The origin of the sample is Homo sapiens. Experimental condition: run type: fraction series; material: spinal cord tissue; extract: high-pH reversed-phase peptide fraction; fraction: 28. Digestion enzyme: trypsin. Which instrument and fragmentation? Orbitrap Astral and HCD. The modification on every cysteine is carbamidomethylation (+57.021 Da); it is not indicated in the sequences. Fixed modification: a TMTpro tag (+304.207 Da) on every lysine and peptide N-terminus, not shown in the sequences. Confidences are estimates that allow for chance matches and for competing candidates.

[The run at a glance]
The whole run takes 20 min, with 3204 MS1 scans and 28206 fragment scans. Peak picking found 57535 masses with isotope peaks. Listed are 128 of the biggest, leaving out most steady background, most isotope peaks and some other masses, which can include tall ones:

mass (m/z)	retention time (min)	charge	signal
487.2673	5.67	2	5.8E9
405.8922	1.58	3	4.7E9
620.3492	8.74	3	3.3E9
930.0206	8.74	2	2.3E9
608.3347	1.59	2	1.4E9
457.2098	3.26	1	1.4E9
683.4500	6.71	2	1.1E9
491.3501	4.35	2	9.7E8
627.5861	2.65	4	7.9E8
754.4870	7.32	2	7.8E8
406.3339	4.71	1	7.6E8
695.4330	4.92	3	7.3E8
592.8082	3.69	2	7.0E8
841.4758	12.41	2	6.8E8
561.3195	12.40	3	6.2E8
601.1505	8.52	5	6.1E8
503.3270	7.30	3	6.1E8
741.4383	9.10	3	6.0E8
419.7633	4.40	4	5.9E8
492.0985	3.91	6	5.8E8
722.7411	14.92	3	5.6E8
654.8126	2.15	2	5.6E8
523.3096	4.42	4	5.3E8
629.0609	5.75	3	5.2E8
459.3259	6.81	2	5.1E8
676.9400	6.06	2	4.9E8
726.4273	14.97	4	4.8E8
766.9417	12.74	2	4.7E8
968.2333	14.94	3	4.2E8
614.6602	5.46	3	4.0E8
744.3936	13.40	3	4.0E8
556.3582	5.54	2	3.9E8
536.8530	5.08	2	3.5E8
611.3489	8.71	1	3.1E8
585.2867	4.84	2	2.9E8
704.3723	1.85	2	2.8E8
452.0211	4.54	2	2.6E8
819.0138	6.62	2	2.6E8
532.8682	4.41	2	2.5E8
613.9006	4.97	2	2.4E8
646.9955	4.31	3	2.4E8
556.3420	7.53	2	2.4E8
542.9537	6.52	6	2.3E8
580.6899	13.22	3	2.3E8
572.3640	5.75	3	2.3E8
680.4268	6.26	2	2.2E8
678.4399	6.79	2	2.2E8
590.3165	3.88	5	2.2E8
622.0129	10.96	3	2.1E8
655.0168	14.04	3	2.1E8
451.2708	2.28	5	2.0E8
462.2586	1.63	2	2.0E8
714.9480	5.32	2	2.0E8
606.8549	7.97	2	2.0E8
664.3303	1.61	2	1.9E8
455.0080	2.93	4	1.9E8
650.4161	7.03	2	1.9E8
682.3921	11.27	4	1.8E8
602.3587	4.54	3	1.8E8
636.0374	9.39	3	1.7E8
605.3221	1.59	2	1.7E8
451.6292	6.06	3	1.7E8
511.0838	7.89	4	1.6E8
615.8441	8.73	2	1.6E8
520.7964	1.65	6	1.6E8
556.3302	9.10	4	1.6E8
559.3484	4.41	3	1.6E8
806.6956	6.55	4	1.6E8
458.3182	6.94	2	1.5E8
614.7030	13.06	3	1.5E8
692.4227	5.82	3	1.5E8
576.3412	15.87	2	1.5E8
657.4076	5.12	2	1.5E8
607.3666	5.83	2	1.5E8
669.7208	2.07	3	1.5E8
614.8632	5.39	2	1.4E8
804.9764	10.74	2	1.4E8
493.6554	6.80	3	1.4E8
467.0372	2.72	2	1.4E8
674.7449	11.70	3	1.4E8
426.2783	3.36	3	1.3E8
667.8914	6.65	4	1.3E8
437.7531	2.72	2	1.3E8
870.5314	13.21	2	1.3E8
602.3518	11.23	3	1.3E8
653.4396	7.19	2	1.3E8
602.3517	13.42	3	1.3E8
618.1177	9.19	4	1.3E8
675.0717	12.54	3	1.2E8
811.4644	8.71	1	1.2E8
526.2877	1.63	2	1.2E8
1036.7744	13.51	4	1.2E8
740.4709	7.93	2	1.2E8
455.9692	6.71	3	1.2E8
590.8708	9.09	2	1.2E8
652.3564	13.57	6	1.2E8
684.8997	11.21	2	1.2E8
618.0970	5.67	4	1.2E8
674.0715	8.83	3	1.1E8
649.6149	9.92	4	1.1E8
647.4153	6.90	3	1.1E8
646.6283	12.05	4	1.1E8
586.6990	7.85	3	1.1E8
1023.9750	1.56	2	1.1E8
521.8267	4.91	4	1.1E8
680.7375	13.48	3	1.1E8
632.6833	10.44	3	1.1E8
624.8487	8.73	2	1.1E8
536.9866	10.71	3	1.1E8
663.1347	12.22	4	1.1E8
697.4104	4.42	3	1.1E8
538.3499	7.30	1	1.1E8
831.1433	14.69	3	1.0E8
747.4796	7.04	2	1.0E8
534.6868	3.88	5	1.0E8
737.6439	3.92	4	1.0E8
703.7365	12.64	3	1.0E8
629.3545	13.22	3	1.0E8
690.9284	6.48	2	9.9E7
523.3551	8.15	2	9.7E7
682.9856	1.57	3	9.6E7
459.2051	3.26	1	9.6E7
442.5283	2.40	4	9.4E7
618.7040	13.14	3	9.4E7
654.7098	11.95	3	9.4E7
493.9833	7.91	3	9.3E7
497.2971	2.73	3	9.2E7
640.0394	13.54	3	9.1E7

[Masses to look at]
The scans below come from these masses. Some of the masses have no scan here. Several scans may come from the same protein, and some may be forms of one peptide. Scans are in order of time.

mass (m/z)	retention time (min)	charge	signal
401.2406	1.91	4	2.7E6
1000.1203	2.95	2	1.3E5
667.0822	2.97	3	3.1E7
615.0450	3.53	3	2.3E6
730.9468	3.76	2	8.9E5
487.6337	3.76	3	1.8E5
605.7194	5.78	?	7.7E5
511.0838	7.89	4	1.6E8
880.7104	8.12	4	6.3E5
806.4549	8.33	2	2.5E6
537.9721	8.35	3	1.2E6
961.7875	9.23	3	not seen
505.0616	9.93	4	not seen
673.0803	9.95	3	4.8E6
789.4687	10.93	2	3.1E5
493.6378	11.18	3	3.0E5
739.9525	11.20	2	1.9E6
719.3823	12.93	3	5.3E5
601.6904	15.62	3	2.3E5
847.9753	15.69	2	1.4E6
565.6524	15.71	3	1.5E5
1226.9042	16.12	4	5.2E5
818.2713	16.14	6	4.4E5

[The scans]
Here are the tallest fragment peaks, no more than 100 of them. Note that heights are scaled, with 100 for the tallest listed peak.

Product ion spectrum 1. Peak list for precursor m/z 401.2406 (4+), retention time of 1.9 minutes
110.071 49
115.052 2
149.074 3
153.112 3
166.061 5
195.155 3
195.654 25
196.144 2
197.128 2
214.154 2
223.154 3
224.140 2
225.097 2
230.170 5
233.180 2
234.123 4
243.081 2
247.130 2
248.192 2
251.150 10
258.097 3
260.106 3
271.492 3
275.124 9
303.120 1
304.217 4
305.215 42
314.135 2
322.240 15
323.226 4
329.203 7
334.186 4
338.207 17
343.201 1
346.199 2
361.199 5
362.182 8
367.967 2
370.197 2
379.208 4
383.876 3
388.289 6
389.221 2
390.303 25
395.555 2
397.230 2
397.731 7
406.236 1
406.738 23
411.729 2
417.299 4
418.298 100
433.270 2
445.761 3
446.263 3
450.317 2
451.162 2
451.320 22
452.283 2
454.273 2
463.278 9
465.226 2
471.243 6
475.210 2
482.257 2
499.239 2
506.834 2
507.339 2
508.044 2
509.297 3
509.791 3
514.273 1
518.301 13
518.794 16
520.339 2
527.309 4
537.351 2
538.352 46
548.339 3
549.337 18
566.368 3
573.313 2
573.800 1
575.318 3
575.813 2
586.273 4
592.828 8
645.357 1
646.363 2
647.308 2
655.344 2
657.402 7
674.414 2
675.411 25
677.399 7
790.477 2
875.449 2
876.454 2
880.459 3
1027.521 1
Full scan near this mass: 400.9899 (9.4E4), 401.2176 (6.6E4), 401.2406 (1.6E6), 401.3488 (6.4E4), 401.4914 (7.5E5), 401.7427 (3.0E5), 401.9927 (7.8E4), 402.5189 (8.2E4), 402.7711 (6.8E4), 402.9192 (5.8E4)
Proposed peptide: IMQLHHSK (secure, 99%)
Source protein: Superoxide dismutase [Mn], mitochondrial (SOD2, P04179)
Peaks accounted for:
y1 451.320
y2 538.352
y3 675.411
y3(2+) 338.207
y4(2+) 406.738
y4(3+) 271.492
y5(2+) 463.278
y6(2+) 527.309
y7(2+) 592.828
y7(3+) 395.555
b1 418.298
b2 549.337
b3 677.399
b4 790.477
y2-H2O 520.339
y3-H2O 657.402
y3-H2O(2+) 329.203
y4-H2O(2+) 397.731
y5-H2O(2+) 454.273
y6-H2O(2+) 518.301
y6-NH3(2+) 518.794
a1 390.303
int LH-CO 223.154
int HS 225.097
int HH-CO 247.130
int LH 251.150
int MQ 260.106
int HH 275.124
int QLH 379.208
imm. H 110.071
cleaved tag 305.215

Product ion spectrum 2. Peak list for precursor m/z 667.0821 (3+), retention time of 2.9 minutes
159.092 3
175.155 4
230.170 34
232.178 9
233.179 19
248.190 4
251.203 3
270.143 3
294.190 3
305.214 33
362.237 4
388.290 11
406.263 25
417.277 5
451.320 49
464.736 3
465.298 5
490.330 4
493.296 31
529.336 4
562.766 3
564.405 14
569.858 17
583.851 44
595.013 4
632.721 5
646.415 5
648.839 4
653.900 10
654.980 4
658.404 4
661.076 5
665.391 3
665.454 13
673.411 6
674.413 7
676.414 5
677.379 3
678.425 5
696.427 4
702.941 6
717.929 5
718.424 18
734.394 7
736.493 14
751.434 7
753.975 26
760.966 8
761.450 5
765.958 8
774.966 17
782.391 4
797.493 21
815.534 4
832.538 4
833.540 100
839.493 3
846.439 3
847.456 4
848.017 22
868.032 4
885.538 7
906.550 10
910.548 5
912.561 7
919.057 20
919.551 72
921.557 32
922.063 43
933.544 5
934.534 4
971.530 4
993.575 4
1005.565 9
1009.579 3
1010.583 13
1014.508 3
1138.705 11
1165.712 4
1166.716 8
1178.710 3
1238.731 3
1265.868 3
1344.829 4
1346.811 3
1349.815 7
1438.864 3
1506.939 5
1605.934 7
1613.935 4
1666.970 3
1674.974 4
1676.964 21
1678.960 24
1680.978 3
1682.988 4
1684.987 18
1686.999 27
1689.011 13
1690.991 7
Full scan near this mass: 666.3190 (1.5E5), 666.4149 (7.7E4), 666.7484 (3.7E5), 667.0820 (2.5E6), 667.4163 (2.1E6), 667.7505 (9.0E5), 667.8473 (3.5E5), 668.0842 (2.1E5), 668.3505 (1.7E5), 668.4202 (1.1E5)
Proposed peptide: TSPSGKPATLK (secure, 99%)
Source protein: DNA repair nuclease/redox regulator APEX1 (APEX1, P27695)
Peaks accounted for:
y1 451.320
y2 564.405
y3 665.454
y4 736.493
y5 833.540
y5(2+) 417.277
y6 1265.868
y9 1506.939
y9(2+) 753.975
y10(2+) 797.493
b1 406.263
b2 493.296
b4 677.379
b5 734.394
b6 1166.716
b6(2+) 583.851
b9(2+) 718.424
b10(2+) 774.966
y5-H2O 815.534
b10-H2O(2+) 765.958
a2 465.298
a6 1138.705
p-H2O(3+) 661.076
int PAT 270.143
int PSGK 674.413
cleaved tag 305.214

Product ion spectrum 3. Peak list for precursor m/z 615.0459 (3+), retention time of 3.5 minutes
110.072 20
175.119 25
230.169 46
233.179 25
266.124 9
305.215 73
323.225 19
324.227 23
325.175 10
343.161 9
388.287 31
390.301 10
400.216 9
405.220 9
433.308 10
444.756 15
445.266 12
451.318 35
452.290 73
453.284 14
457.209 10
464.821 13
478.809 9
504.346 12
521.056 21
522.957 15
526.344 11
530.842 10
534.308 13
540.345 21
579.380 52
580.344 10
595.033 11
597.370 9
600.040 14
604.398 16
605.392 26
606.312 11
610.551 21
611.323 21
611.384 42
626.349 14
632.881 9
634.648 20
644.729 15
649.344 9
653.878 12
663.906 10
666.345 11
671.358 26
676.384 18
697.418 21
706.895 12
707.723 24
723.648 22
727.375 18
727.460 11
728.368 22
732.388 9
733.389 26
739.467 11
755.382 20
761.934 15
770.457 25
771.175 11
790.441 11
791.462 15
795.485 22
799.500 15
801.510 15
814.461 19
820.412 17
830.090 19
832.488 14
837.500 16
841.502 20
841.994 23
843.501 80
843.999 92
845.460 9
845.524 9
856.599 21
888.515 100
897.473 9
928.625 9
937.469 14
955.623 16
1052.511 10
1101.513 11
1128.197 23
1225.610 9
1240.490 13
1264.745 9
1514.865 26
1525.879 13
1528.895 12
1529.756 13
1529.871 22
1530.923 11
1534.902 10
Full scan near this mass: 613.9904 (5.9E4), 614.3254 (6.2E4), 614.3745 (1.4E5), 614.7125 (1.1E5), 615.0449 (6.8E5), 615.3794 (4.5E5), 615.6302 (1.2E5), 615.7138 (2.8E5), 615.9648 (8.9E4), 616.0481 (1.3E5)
Proposed peptide: FAKPPDQK (probable, 95%)
Source protein: Heterogeneous nuclear ribonucleoprotein Q (SYNCRIP, O60506)
Peaks accounted for:
y1 451.318
y2 579.380
y4 791.462
y5 888.515
y5(2+) 444.756
b1 452.290
b3 955.623
b6 1264.745
b6(2+) 632.881
y1-H2O 433.308
y3-H2O 676.384
cleaved tag 305.215

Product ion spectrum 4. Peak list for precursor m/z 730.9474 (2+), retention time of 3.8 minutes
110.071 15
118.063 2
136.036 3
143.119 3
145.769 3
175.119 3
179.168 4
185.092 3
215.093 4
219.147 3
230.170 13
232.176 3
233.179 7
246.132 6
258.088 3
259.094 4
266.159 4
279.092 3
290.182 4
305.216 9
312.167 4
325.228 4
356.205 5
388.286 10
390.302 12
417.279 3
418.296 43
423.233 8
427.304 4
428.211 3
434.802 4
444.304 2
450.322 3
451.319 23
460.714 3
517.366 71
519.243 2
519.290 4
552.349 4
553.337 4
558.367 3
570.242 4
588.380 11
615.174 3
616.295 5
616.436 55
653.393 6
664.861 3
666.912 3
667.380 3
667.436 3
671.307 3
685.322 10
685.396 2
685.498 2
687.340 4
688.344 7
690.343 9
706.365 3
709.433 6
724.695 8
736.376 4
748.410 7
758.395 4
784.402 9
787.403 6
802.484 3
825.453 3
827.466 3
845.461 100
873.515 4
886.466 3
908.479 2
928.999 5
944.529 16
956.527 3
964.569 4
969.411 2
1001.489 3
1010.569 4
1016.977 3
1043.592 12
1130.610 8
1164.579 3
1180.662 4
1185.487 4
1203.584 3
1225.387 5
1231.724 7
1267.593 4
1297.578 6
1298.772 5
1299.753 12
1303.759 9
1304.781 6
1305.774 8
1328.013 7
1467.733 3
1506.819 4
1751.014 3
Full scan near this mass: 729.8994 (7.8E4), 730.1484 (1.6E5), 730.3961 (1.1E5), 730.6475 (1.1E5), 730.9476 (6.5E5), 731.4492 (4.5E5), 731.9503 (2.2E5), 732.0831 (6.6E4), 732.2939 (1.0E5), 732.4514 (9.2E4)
Proposed peptide: LVVPCHK (secure, 99%)
Source protein: Tyrosine-protein kinase Fyn (FYN, P06241)
Peaks accounted for:
y1 451.319
y2 588.380
y3 748.410
y4 845.461
y4(2+) 423.233
y5 944.529
y6 1043.592
b1 418.296
b2 517.366
b3 616.436
b5 873.515
b6 1010.569
a1 390.302
int PC 258.088
imm. H 110.071
cleaved tag 305.216

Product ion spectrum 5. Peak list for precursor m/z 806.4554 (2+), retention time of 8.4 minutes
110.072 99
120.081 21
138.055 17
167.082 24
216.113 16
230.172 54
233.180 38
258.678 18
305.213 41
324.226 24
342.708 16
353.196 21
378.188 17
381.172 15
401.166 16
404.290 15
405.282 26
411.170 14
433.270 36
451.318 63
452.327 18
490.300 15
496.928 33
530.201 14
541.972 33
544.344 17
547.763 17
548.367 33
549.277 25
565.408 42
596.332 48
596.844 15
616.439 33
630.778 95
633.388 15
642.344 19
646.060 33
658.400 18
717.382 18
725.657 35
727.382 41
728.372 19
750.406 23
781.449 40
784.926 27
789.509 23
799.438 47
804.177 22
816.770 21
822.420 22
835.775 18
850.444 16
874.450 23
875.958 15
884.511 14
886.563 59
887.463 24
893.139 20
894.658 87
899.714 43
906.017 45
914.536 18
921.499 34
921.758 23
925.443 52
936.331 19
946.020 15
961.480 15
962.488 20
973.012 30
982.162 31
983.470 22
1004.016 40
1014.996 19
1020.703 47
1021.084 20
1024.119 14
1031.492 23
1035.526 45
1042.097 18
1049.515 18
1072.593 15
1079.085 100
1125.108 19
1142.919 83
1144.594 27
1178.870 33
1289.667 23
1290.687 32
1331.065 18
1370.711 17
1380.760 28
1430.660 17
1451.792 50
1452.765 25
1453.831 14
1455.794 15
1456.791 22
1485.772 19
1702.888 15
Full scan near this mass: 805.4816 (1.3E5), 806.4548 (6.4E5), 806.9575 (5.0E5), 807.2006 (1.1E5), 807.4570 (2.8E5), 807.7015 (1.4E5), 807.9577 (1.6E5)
Proposed peptide: QYMFSSLK (probable, 90%)
Source protein: X-ray repair cross-complementing protein 5 (XRCC5, P13010)
Peaks accounted for:
y1 451.318
b1 433.270
b2 596.332
b3 727.382
b4 874.450
b5 961.480
b6-NH3 1031.492
a1 405.282
imm. F 120.081
cleaved tag 305.213

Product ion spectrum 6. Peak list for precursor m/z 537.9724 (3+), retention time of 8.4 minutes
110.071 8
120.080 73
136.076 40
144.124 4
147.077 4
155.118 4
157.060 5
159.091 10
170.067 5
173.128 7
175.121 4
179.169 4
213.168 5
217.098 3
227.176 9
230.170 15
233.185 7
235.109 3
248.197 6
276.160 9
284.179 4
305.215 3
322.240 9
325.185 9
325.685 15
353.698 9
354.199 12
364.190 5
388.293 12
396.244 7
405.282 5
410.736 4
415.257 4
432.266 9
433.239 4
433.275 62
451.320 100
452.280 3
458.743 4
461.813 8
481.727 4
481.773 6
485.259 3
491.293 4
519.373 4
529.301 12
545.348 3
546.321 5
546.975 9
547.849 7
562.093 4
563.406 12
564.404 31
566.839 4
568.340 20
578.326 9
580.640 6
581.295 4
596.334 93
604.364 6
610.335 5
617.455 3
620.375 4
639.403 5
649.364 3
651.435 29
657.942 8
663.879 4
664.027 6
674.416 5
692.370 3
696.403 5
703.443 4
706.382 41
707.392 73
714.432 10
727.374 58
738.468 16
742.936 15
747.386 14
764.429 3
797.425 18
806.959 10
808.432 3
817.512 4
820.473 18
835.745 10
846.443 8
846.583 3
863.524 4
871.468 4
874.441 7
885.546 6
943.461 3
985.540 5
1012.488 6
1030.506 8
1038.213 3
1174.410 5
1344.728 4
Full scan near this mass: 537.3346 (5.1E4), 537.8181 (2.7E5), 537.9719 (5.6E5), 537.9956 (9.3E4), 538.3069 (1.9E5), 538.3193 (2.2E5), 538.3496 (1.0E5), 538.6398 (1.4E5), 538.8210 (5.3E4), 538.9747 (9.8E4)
The same neutral mass as scan 5, in a different charge state and at about the same time. The peaks in common include scan 5's b1, b2, b3, b4 and y1.
Proposed peptide: QYMFSSLK (secure, 99%)
Source protein: X-ray repair cross-complementing protein 5 (XRCC5, P13010)
Peaks accounted for:
y1 451.320
y2 564.404
y3 651.435
y4 738.468
y5 885.546
b1 433.275
b2 596.334
b3 727.374
b4 874.441
b2-H2O 578.326
b5-H2O 943.461
b6-H2O 1030.506
a1 405.282
a2 568.340
int FS-H2O 217.098
int FS 235.109
imm. F 120.080
imm. Y 136.076
cleaved tag 305.215

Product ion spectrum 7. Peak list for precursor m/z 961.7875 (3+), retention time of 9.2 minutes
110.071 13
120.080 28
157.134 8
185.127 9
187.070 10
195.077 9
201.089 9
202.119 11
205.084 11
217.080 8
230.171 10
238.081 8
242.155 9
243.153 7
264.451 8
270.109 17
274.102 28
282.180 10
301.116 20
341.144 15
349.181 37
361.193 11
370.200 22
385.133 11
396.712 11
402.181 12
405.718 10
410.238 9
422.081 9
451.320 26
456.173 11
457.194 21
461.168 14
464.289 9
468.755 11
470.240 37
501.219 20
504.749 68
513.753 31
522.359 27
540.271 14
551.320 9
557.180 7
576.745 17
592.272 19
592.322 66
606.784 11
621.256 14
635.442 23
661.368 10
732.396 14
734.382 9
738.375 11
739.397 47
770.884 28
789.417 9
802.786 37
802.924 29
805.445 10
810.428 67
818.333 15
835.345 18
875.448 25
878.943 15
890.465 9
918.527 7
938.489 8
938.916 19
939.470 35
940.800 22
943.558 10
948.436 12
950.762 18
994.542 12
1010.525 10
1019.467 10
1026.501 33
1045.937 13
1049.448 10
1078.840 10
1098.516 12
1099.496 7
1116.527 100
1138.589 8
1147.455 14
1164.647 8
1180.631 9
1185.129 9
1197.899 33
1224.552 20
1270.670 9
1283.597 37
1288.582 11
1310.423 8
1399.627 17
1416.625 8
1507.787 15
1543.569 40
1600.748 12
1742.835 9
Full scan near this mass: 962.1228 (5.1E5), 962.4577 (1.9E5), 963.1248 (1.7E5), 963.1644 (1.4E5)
Proposed peptide: GTEFAESADAALQGDPALQDAGDSSR (secure, 99%)
Source protein: Glycophorin-C (GYPC, P04921)
Peaks accounted for:
y3 349.181
y6 592.272
y8 835.345
y9 948.436
y10 1019.467
y11 1116.527
y13 1288.582
y14 1416.625
y16 1600.748
b3 592.322
b4 739.397
b5 810.428
b6 939.470
b7 1026.501
b10 1283.597
y8-NH3 818.333
y11-H2O 1098.516
y11-NH3 1099.496
int GDP 270.109
int SAD 274.102
int PAL 282.180
int GDPA 341.144
int PALQ 410.238
imm. F 120.080

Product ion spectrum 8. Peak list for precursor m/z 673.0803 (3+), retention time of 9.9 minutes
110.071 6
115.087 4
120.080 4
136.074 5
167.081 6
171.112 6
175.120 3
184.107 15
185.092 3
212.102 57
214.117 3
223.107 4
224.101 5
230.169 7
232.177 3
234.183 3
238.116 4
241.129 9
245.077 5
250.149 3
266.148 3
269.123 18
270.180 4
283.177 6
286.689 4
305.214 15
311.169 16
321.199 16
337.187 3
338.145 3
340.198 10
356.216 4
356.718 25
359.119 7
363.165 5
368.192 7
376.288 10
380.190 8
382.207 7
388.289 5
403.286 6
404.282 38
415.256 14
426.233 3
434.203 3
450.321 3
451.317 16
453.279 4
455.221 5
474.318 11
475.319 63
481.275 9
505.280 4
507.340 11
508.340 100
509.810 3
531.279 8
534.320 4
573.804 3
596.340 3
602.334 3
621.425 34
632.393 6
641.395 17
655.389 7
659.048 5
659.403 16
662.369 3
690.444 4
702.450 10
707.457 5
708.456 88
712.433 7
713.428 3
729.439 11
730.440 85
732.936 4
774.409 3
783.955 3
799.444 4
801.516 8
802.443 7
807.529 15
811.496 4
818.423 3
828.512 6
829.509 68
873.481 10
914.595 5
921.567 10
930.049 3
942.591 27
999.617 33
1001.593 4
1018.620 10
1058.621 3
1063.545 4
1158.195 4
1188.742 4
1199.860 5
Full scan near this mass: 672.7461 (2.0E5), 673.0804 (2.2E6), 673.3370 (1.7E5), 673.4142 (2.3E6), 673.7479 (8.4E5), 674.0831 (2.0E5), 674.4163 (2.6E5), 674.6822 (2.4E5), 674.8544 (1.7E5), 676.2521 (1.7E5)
Proposed peptide: VAPSAVLGPNVSIGK (secure, 99%)
Source protein: Mannose-1-phosphate guanylyltransferase regulatory subunit alpha (GMPPA, Q96IJ6)
Peaks accounted for:
y1 451.317
y2 508.340
y3 621.425
y4 708.456
y5 807.529
y6 921.567
y7 1018.620
y7(2+) 509.810
b1 404.282
b2 475.319
b4 659.403
b5 730.440
b6 829.509
b7 942.591
b8 999.617
y4-H2O 690.444
y7-NH3 1001.593
y8-NH3 1058.621
b4-H2O 641.395
b5-H2O 712.433
b6-H2O 811.496
a1 376.288
a5 702.450
a6 801.516
a7 914.595
int PS-H2O 167.081
int AV 171.112
int PN-CO 184.107
int PS 185.092
int PN 212.102
int NV 214.117
int GPN 269.123
int VLG 270.180
int PNV 311.169
int GPNV 368.192
int LGPN 382.207
cleaved tag 305.214

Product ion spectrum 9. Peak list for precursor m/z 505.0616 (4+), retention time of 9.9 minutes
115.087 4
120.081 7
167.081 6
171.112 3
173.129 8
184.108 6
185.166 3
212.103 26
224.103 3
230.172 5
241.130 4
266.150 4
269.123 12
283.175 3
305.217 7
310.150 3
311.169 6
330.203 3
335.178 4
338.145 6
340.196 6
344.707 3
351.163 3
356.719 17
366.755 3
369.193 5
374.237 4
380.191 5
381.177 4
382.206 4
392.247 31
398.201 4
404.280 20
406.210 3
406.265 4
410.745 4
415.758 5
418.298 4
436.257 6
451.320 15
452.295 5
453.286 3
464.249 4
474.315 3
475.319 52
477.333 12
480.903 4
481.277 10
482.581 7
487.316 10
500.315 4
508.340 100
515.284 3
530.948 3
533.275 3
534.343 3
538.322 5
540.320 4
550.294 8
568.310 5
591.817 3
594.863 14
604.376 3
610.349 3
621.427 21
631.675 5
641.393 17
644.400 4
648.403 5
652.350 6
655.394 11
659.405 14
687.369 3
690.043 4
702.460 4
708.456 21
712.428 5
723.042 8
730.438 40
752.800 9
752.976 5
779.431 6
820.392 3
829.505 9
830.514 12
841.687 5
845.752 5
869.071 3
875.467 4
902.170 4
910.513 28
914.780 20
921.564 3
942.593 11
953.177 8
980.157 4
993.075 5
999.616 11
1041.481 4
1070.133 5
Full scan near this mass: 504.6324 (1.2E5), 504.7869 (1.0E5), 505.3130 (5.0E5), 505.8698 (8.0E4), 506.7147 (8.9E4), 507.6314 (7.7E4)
Same neutral mass as scan 8, at another charge and at about the same time. Shared peaks include that scan's b6, b7, b8, y1, y2, y3, y4 and y6.
Proposed peptide: VAPSAVLGPNVSIGK (secure, 99%)
Source protein: Mannose-1-phosphate guanylyltransferase regulatory subunit alpha (GMPPA, Q96IJ6)
Peaks accounted for:
y1 451.320
y2 508.340
y3 621.427
y4 708.456
y6 921.564
y8(2+) 538.322
y9(2+) 594.863
y10(2+) 644.400
b1 404.280
b2 475.319
b4 659.405
b5 730.438
b6 829.505
b7 942.593
b8 999.616
b4-H2O 641.393
b5-H2O 712.428
int AV 171.112
int PN-CO 184.108
int PN 212.103
int GPN 269.123
int PNV 311.169
int LGPN 382.206
int PNVS 398.201
int PNVSIG 568.310

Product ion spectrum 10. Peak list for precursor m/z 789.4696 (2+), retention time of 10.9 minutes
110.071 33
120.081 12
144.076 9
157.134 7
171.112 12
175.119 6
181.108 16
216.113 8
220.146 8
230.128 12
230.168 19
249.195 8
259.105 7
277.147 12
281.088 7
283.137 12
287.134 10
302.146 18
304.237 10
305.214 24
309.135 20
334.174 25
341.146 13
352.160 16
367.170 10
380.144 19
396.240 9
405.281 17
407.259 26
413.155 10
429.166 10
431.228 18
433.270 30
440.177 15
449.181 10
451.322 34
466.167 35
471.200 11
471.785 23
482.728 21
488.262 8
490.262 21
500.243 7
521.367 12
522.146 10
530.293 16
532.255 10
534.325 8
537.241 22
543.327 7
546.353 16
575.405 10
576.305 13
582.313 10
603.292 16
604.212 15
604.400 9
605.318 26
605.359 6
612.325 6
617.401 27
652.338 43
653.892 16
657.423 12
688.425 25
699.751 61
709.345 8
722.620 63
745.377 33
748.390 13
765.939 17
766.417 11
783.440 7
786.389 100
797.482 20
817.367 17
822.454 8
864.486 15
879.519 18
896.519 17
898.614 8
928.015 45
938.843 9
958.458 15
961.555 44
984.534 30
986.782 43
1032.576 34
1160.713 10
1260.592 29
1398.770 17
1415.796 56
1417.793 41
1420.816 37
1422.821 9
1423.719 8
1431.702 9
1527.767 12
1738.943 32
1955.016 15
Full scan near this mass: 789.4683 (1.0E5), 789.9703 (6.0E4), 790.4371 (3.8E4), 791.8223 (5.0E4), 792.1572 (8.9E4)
Proposed peptide: QLAPVLGYLGSR (probable, 90%)
Source protein: Superoxide dismutase [Mn], mitochondrial (SOD2, P04179)
Peaks accounted for:
y1 175.119
y6 652.338
y8 864.486
y9 961.555
y10 1032.576
b1 433.270
b2 546.353
b3 617.401
y3-NH3 302.146
y7-NH3 748.390
a1 405.281
cleaved tag 305.214

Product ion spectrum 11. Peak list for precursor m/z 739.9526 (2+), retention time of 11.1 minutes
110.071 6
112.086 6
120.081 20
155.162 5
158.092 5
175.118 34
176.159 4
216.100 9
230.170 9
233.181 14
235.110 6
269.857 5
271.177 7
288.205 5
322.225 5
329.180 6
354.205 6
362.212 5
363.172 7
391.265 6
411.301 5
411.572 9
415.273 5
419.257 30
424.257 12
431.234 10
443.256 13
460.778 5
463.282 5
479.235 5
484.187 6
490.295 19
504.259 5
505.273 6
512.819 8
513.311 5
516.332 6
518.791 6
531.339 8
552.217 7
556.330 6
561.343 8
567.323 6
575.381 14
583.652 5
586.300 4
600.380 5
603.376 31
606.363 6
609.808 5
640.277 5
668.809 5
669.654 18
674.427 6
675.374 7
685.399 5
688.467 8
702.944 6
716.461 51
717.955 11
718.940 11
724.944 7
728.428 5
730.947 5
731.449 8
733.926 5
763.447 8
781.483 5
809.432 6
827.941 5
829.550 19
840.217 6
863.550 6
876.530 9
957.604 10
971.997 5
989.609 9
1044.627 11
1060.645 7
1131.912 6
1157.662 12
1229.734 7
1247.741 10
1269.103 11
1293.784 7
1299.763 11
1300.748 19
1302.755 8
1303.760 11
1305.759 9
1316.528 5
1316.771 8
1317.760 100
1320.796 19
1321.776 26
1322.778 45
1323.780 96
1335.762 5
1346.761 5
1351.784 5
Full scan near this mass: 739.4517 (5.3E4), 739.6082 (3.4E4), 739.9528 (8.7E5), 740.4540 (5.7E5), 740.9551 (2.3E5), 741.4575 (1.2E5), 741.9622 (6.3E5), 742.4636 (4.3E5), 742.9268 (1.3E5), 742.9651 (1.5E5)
Proposed peptide: NAIIIQSFIR (secure, 99%)
Source protein: Ubiquitin-protein ligase E3C (UBE3C, Q15386)
Peaks accounted for:
y1 175.118
y2 288.205
y6 763.447
y7 876.530
y8 989.609
y9 1060.645
b1 419.257
b2 490.295
b3 603.376
b4 716.461
b5 829.550
b6 957.604
b7 1044.627
y1-NH3 158.092
y2-NH3 271.177
y4-NH3 505.273
a1 391.265
a3 575.381
a4 688.467
p-H2O(2+) 730.947
p-NH3(2+) 731.449
int IQS 329.180
imm. R-NH3 112.086
imm. F 120.081

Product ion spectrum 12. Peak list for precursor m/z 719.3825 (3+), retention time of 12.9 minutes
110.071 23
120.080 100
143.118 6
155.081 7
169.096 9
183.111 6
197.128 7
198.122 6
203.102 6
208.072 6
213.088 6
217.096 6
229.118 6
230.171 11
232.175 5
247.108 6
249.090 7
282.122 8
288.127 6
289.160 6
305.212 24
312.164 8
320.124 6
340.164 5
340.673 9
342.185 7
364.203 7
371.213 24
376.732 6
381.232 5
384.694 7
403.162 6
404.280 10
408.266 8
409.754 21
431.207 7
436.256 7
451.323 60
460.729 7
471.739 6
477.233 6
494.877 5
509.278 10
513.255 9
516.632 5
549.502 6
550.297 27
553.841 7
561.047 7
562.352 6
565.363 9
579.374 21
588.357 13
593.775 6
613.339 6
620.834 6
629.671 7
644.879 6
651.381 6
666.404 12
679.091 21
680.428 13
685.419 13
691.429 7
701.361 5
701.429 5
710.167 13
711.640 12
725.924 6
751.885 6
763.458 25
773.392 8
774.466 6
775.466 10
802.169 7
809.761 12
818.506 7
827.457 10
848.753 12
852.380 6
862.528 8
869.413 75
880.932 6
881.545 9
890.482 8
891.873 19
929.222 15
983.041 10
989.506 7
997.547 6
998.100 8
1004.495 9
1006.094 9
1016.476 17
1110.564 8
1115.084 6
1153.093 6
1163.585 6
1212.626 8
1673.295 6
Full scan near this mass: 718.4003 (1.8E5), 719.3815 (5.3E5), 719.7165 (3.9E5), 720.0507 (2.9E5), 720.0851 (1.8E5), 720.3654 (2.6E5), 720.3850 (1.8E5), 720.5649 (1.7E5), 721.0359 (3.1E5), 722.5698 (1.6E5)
Proposed peptide: MNFGDFLTVM(+15.99)TQK (secure, 99%)
Source protein: Centrin-2 (CETN2, P41208)
Peaks accounted for:
y1 451.323
y2 579.374
y3 680.428
y4 827.457
b1 436.256
b2 550.297
b5 869.413
b6 1016.476
y2-NH3 562.352
y4-CH4SO 763.458
y5-CH4SO 862.528
b5-NH3 852.380
b8-H2O 1212.626
a1 408.266
int FGD 320.124
int DFLT 477.233
imm. F 120.080
cleaved tag 305.212

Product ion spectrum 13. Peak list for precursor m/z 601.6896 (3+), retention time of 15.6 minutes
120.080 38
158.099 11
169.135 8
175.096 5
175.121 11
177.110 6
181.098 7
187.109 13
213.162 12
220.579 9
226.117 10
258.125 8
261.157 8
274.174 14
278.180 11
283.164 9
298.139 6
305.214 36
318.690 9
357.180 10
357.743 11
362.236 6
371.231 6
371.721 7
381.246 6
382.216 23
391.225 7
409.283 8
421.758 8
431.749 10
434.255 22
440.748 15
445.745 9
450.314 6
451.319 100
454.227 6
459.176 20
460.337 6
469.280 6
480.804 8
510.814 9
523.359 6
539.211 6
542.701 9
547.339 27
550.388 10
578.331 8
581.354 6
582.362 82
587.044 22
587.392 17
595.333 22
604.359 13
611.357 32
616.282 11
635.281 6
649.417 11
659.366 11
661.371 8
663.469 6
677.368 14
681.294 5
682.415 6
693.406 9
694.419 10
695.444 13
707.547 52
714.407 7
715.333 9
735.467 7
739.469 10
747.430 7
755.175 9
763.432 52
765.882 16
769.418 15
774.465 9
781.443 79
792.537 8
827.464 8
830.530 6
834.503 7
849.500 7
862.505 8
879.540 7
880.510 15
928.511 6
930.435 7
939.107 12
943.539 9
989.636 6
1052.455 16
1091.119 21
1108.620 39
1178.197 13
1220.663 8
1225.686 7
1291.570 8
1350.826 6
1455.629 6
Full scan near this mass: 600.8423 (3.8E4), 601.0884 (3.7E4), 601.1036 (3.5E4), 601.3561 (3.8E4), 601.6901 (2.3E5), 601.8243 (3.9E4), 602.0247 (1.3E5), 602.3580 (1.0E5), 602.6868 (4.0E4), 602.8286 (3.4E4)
Proposed peptide: EIFSVLDLMK (secure, 99%)
Source protein: T-complex protein 11-like protein 1 (TCP11L1, Q9NUJ3)
Peaks accounted for:
y1 451.319
y2 582.362
y3 695.444
b1 434.255
b2 547.339
b3 694.419
b4 781.443
b5 880.510
b7 1108.620
b4-H2O 763.432
b5-H2O 862.505
imm. F 120.080
cleaved tag 305.214

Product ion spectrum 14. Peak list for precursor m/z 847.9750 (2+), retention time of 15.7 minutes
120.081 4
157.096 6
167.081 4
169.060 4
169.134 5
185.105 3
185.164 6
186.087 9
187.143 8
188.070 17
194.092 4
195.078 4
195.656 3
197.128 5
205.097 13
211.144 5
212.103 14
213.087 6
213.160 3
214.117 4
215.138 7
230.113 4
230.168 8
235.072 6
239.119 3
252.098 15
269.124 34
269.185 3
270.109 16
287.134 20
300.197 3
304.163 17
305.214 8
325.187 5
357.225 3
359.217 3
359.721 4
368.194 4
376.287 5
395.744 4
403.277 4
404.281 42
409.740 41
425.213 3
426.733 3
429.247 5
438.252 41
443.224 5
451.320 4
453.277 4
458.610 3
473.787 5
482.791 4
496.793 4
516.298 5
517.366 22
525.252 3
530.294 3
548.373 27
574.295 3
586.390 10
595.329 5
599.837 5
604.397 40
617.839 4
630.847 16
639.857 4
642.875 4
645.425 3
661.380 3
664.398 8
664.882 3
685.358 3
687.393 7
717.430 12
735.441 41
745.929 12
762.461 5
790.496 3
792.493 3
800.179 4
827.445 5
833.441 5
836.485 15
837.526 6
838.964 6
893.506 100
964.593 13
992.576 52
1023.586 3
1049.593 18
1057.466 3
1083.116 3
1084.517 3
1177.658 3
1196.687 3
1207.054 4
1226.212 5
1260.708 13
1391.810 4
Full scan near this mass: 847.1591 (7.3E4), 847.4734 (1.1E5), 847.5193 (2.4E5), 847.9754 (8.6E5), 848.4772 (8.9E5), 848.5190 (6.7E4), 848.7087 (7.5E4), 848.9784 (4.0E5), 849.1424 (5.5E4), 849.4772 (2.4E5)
Proposed peptide: VLSMTGVGQTLVW (secure, 99%)
Source protein: GTP cyclohydrolase 1 feedback regulatory protein (GCHFR, P30047)
Peaks accounted for:
y1 205.097
y2 304.163
b1 404.281
b2 517.366
b3 604.397
b4 735.441
b5 836.485
b6 893.506
b7 992.576
b8 1049.593
b9 1177.658
y6-H2O 685.358
b3-H2O 586.390
b4-H2O 717.430
a1 376.287
p-H2O(2+) 838.964
int GV 157.096
int LV-CO 185.164
int GQ 186.087
int TL-CO 187.143
int TL-H2O 197.128
int QT-H2O 212.103
int LV 213.160
int GVG 214.117
int TL 215.138
int QT 230.113
int GQT-H2O 269.124
int GQT 287.134
cleaved tag 305.214

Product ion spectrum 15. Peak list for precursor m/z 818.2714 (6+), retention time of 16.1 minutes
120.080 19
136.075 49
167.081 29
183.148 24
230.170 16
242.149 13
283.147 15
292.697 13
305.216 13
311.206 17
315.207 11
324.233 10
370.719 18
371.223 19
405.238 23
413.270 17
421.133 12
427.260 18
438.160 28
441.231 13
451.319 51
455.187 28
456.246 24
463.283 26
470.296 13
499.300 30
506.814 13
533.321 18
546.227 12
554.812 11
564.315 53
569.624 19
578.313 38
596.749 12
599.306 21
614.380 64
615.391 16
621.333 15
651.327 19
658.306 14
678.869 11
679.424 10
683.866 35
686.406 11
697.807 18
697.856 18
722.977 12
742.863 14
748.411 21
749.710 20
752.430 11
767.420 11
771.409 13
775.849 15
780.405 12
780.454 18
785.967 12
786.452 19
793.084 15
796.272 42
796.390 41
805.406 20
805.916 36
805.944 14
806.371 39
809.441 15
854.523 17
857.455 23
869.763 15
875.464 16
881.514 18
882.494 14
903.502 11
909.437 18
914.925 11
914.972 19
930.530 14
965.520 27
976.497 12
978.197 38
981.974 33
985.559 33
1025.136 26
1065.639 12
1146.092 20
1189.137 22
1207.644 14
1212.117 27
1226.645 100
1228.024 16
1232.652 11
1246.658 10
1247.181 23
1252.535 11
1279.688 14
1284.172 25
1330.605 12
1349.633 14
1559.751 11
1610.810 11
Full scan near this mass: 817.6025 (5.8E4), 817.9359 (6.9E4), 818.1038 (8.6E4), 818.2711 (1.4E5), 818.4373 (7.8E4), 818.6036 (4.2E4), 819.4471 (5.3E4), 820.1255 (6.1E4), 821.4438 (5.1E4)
Proposed peptide: GHLQIAACPNQDPLQGTTGLIPLLGIDVWEHAYYLQYK selected as M+3 (uncertain, 60%)
Source protein: Superoxide dismutase [Mn], mitochondrial (SOD2, P04179), if the peptide is right
Peaks accounted for:
y1 451.319
y2 614.380
b2 499.300
b4(2+) 370.719
b5(2+) 427.260
b8(2+) 578.313
b10(2+) 683.866
b12(2+) 805.406
b20(2+) 1189.137
b12-H2O(2+) 796.390
imm. Y 136.075
cleaved tag 305.216
b4(2+) iso1 371.223

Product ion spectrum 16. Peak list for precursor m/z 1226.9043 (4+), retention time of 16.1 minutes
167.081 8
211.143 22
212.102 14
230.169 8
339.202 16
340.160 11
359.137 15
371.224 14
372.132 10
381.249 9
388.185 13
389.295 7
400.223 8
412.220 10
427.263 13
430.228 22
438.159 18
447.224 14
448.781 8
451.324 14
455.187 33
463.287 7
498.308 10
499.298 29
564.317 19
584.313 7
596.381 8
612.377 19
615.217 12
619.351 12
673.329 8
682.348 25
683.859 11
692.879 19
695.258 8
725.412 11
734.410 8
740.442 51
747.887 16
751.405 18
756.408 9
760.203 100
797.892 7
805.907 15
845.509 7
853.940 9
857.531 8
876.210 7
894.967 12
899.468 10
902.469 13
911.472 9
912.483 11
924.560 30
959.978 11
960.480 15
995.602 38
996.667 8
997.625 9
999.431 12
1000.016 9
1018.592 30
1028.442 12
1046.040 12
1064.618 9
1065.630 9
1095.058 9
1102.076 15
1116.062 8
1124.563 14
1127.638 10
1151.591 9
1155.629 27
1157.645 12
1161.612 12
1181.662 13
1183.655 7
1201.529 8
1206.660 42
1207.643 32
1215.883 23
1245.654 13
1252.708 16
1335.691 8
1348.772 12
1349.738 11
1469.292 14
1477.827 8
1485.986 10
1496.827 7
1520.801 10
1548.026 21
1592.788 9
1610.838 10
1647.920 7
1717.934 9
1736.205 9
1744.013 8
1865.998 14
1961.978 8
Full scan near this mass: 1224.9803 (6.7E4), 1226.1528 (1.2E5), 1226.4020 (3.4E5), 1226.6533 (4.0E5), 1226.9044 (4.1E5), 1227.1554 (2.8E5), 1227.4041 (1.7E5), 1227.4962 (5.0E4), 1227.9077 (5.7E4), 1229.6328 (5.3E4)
Proposed peptide: GHLQIAACPNQDPLQGTTGLIPLLGIDVWEHAYYLQYK selected as M+3 (probable, 90%)
Source protein: Superoxide dismutase [Mn], mitochondrial (SOD2, P04179)
Peaks accounted for:
y1 451.324
y5 1018.592
y6 1181.662
y7 1252.708
y11(2+) 902.469
y12(2+) 959.978
y17(2+) 1206.660
y23(2+) 1477.827
b2 499.298
b3 612.377
b4 740.442
b5(2+) 427.263
b6 924.560
b7 995.602
b7(2+) 498.308
b8 1155.629
b10(2+) 683.859
b11(2+) 747.887
b13(2+) 853.940
b21(2+) 1245.654
y3-NH3 725.412
y23-NH3(2+) 1469.292
b12-NH3 1592.788
b18-H2O(2+) 1095.058
a8 1127.638
int PLQ 339.202
int CPN 372.132
int GLIP 381.249
int QGTT 388.185
int LQGT 400.223
int PNQD 455.187
y12(2+) iso1 960.480

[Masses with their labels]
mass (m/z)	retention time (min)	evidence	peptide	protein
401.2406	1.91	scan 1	IMQLHHSK	SOD2
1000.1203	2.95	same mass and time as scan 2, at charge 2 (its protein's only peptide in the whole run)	TSPSGKPATLK	APEX1 (rests on one peptide)
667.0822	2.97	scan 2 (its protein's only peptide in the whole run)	TSPSGKPATLK	APEX1 (rests on one peptide)
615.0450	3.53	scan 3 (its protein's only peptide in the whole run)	FAKPPDQK	SYNCRIP (rests on one peptide)
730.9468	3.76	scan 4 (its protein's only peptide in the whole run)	LVVPCHK	FYN (rests on one peptide)
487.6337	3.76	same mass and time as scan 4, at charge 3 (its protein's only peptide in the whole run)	LVVPCHK	FYN (rests on one peptide)
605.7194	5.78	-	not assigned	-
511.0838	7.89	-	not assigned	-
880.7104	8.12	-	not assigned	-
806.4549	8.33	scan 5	QYMFSSLK	XRCC5
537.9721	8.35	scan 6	QYMFSSLK	XRCC5
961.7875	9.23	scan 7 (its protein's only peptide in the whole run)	GTEFAESADAALQGDPALQDAGDSSR	GYPC (rests on one peptide)
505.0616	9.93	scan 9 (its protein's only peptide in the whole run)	VAPSAVLGPNVSIGK	GMPPA (rests on one peptide)
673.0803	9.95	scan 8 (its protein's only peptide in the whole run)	VAPSAVLGPNVSIGK	GMPPA (rests on one peptide)
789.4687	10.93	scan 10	QLAPVLGYLGSR	SOD2
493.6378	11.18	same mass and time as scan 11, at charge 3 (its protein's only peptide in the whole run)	NAIIIQSFIR	UBE3C (rests on one peptide)
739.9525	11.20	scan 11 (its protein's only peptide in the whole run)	NAIIIQSFIR	UBE3C (rests on one peptide)
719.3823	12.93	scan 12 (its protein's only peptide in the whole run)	MNFGDFLTVM(+15.99)TQK	CETN2 (rests on one peptide)
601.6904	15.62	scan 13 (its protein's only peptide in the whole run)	EIFSVLDLMK	TCP11L1 (rests on one peptide)
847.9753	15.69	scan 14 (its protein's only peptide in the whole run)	VLSMTGVGQTLVW	GCHFR (rests on one peptide)
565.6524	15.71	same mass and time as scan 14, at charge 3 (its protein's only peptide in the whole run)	VLSMTGVGQTLVW	GCHFR (rests on one peptide)
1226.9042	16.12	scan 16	GHLQIAACPNQDPLQGTTGLIPLLGIDVWEHAYYLQYK selected as M+3	SOD2
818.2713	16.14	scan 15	GHLQIAACPNQDPLQGTTGLIPLLGIDVWEHAYYLQYK selected as M+3 (uncertain)	SOD2, if the peptide is right

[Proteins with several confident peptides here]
- Scans 1, 10 and 16: 3 peptides of Superoxide dismutase [Mn], mitochondrial (SOD2, P04179). These scans cover residues 12-23, 46-53 and 157-194 of its 222 residues. Scan 15 may belong here too.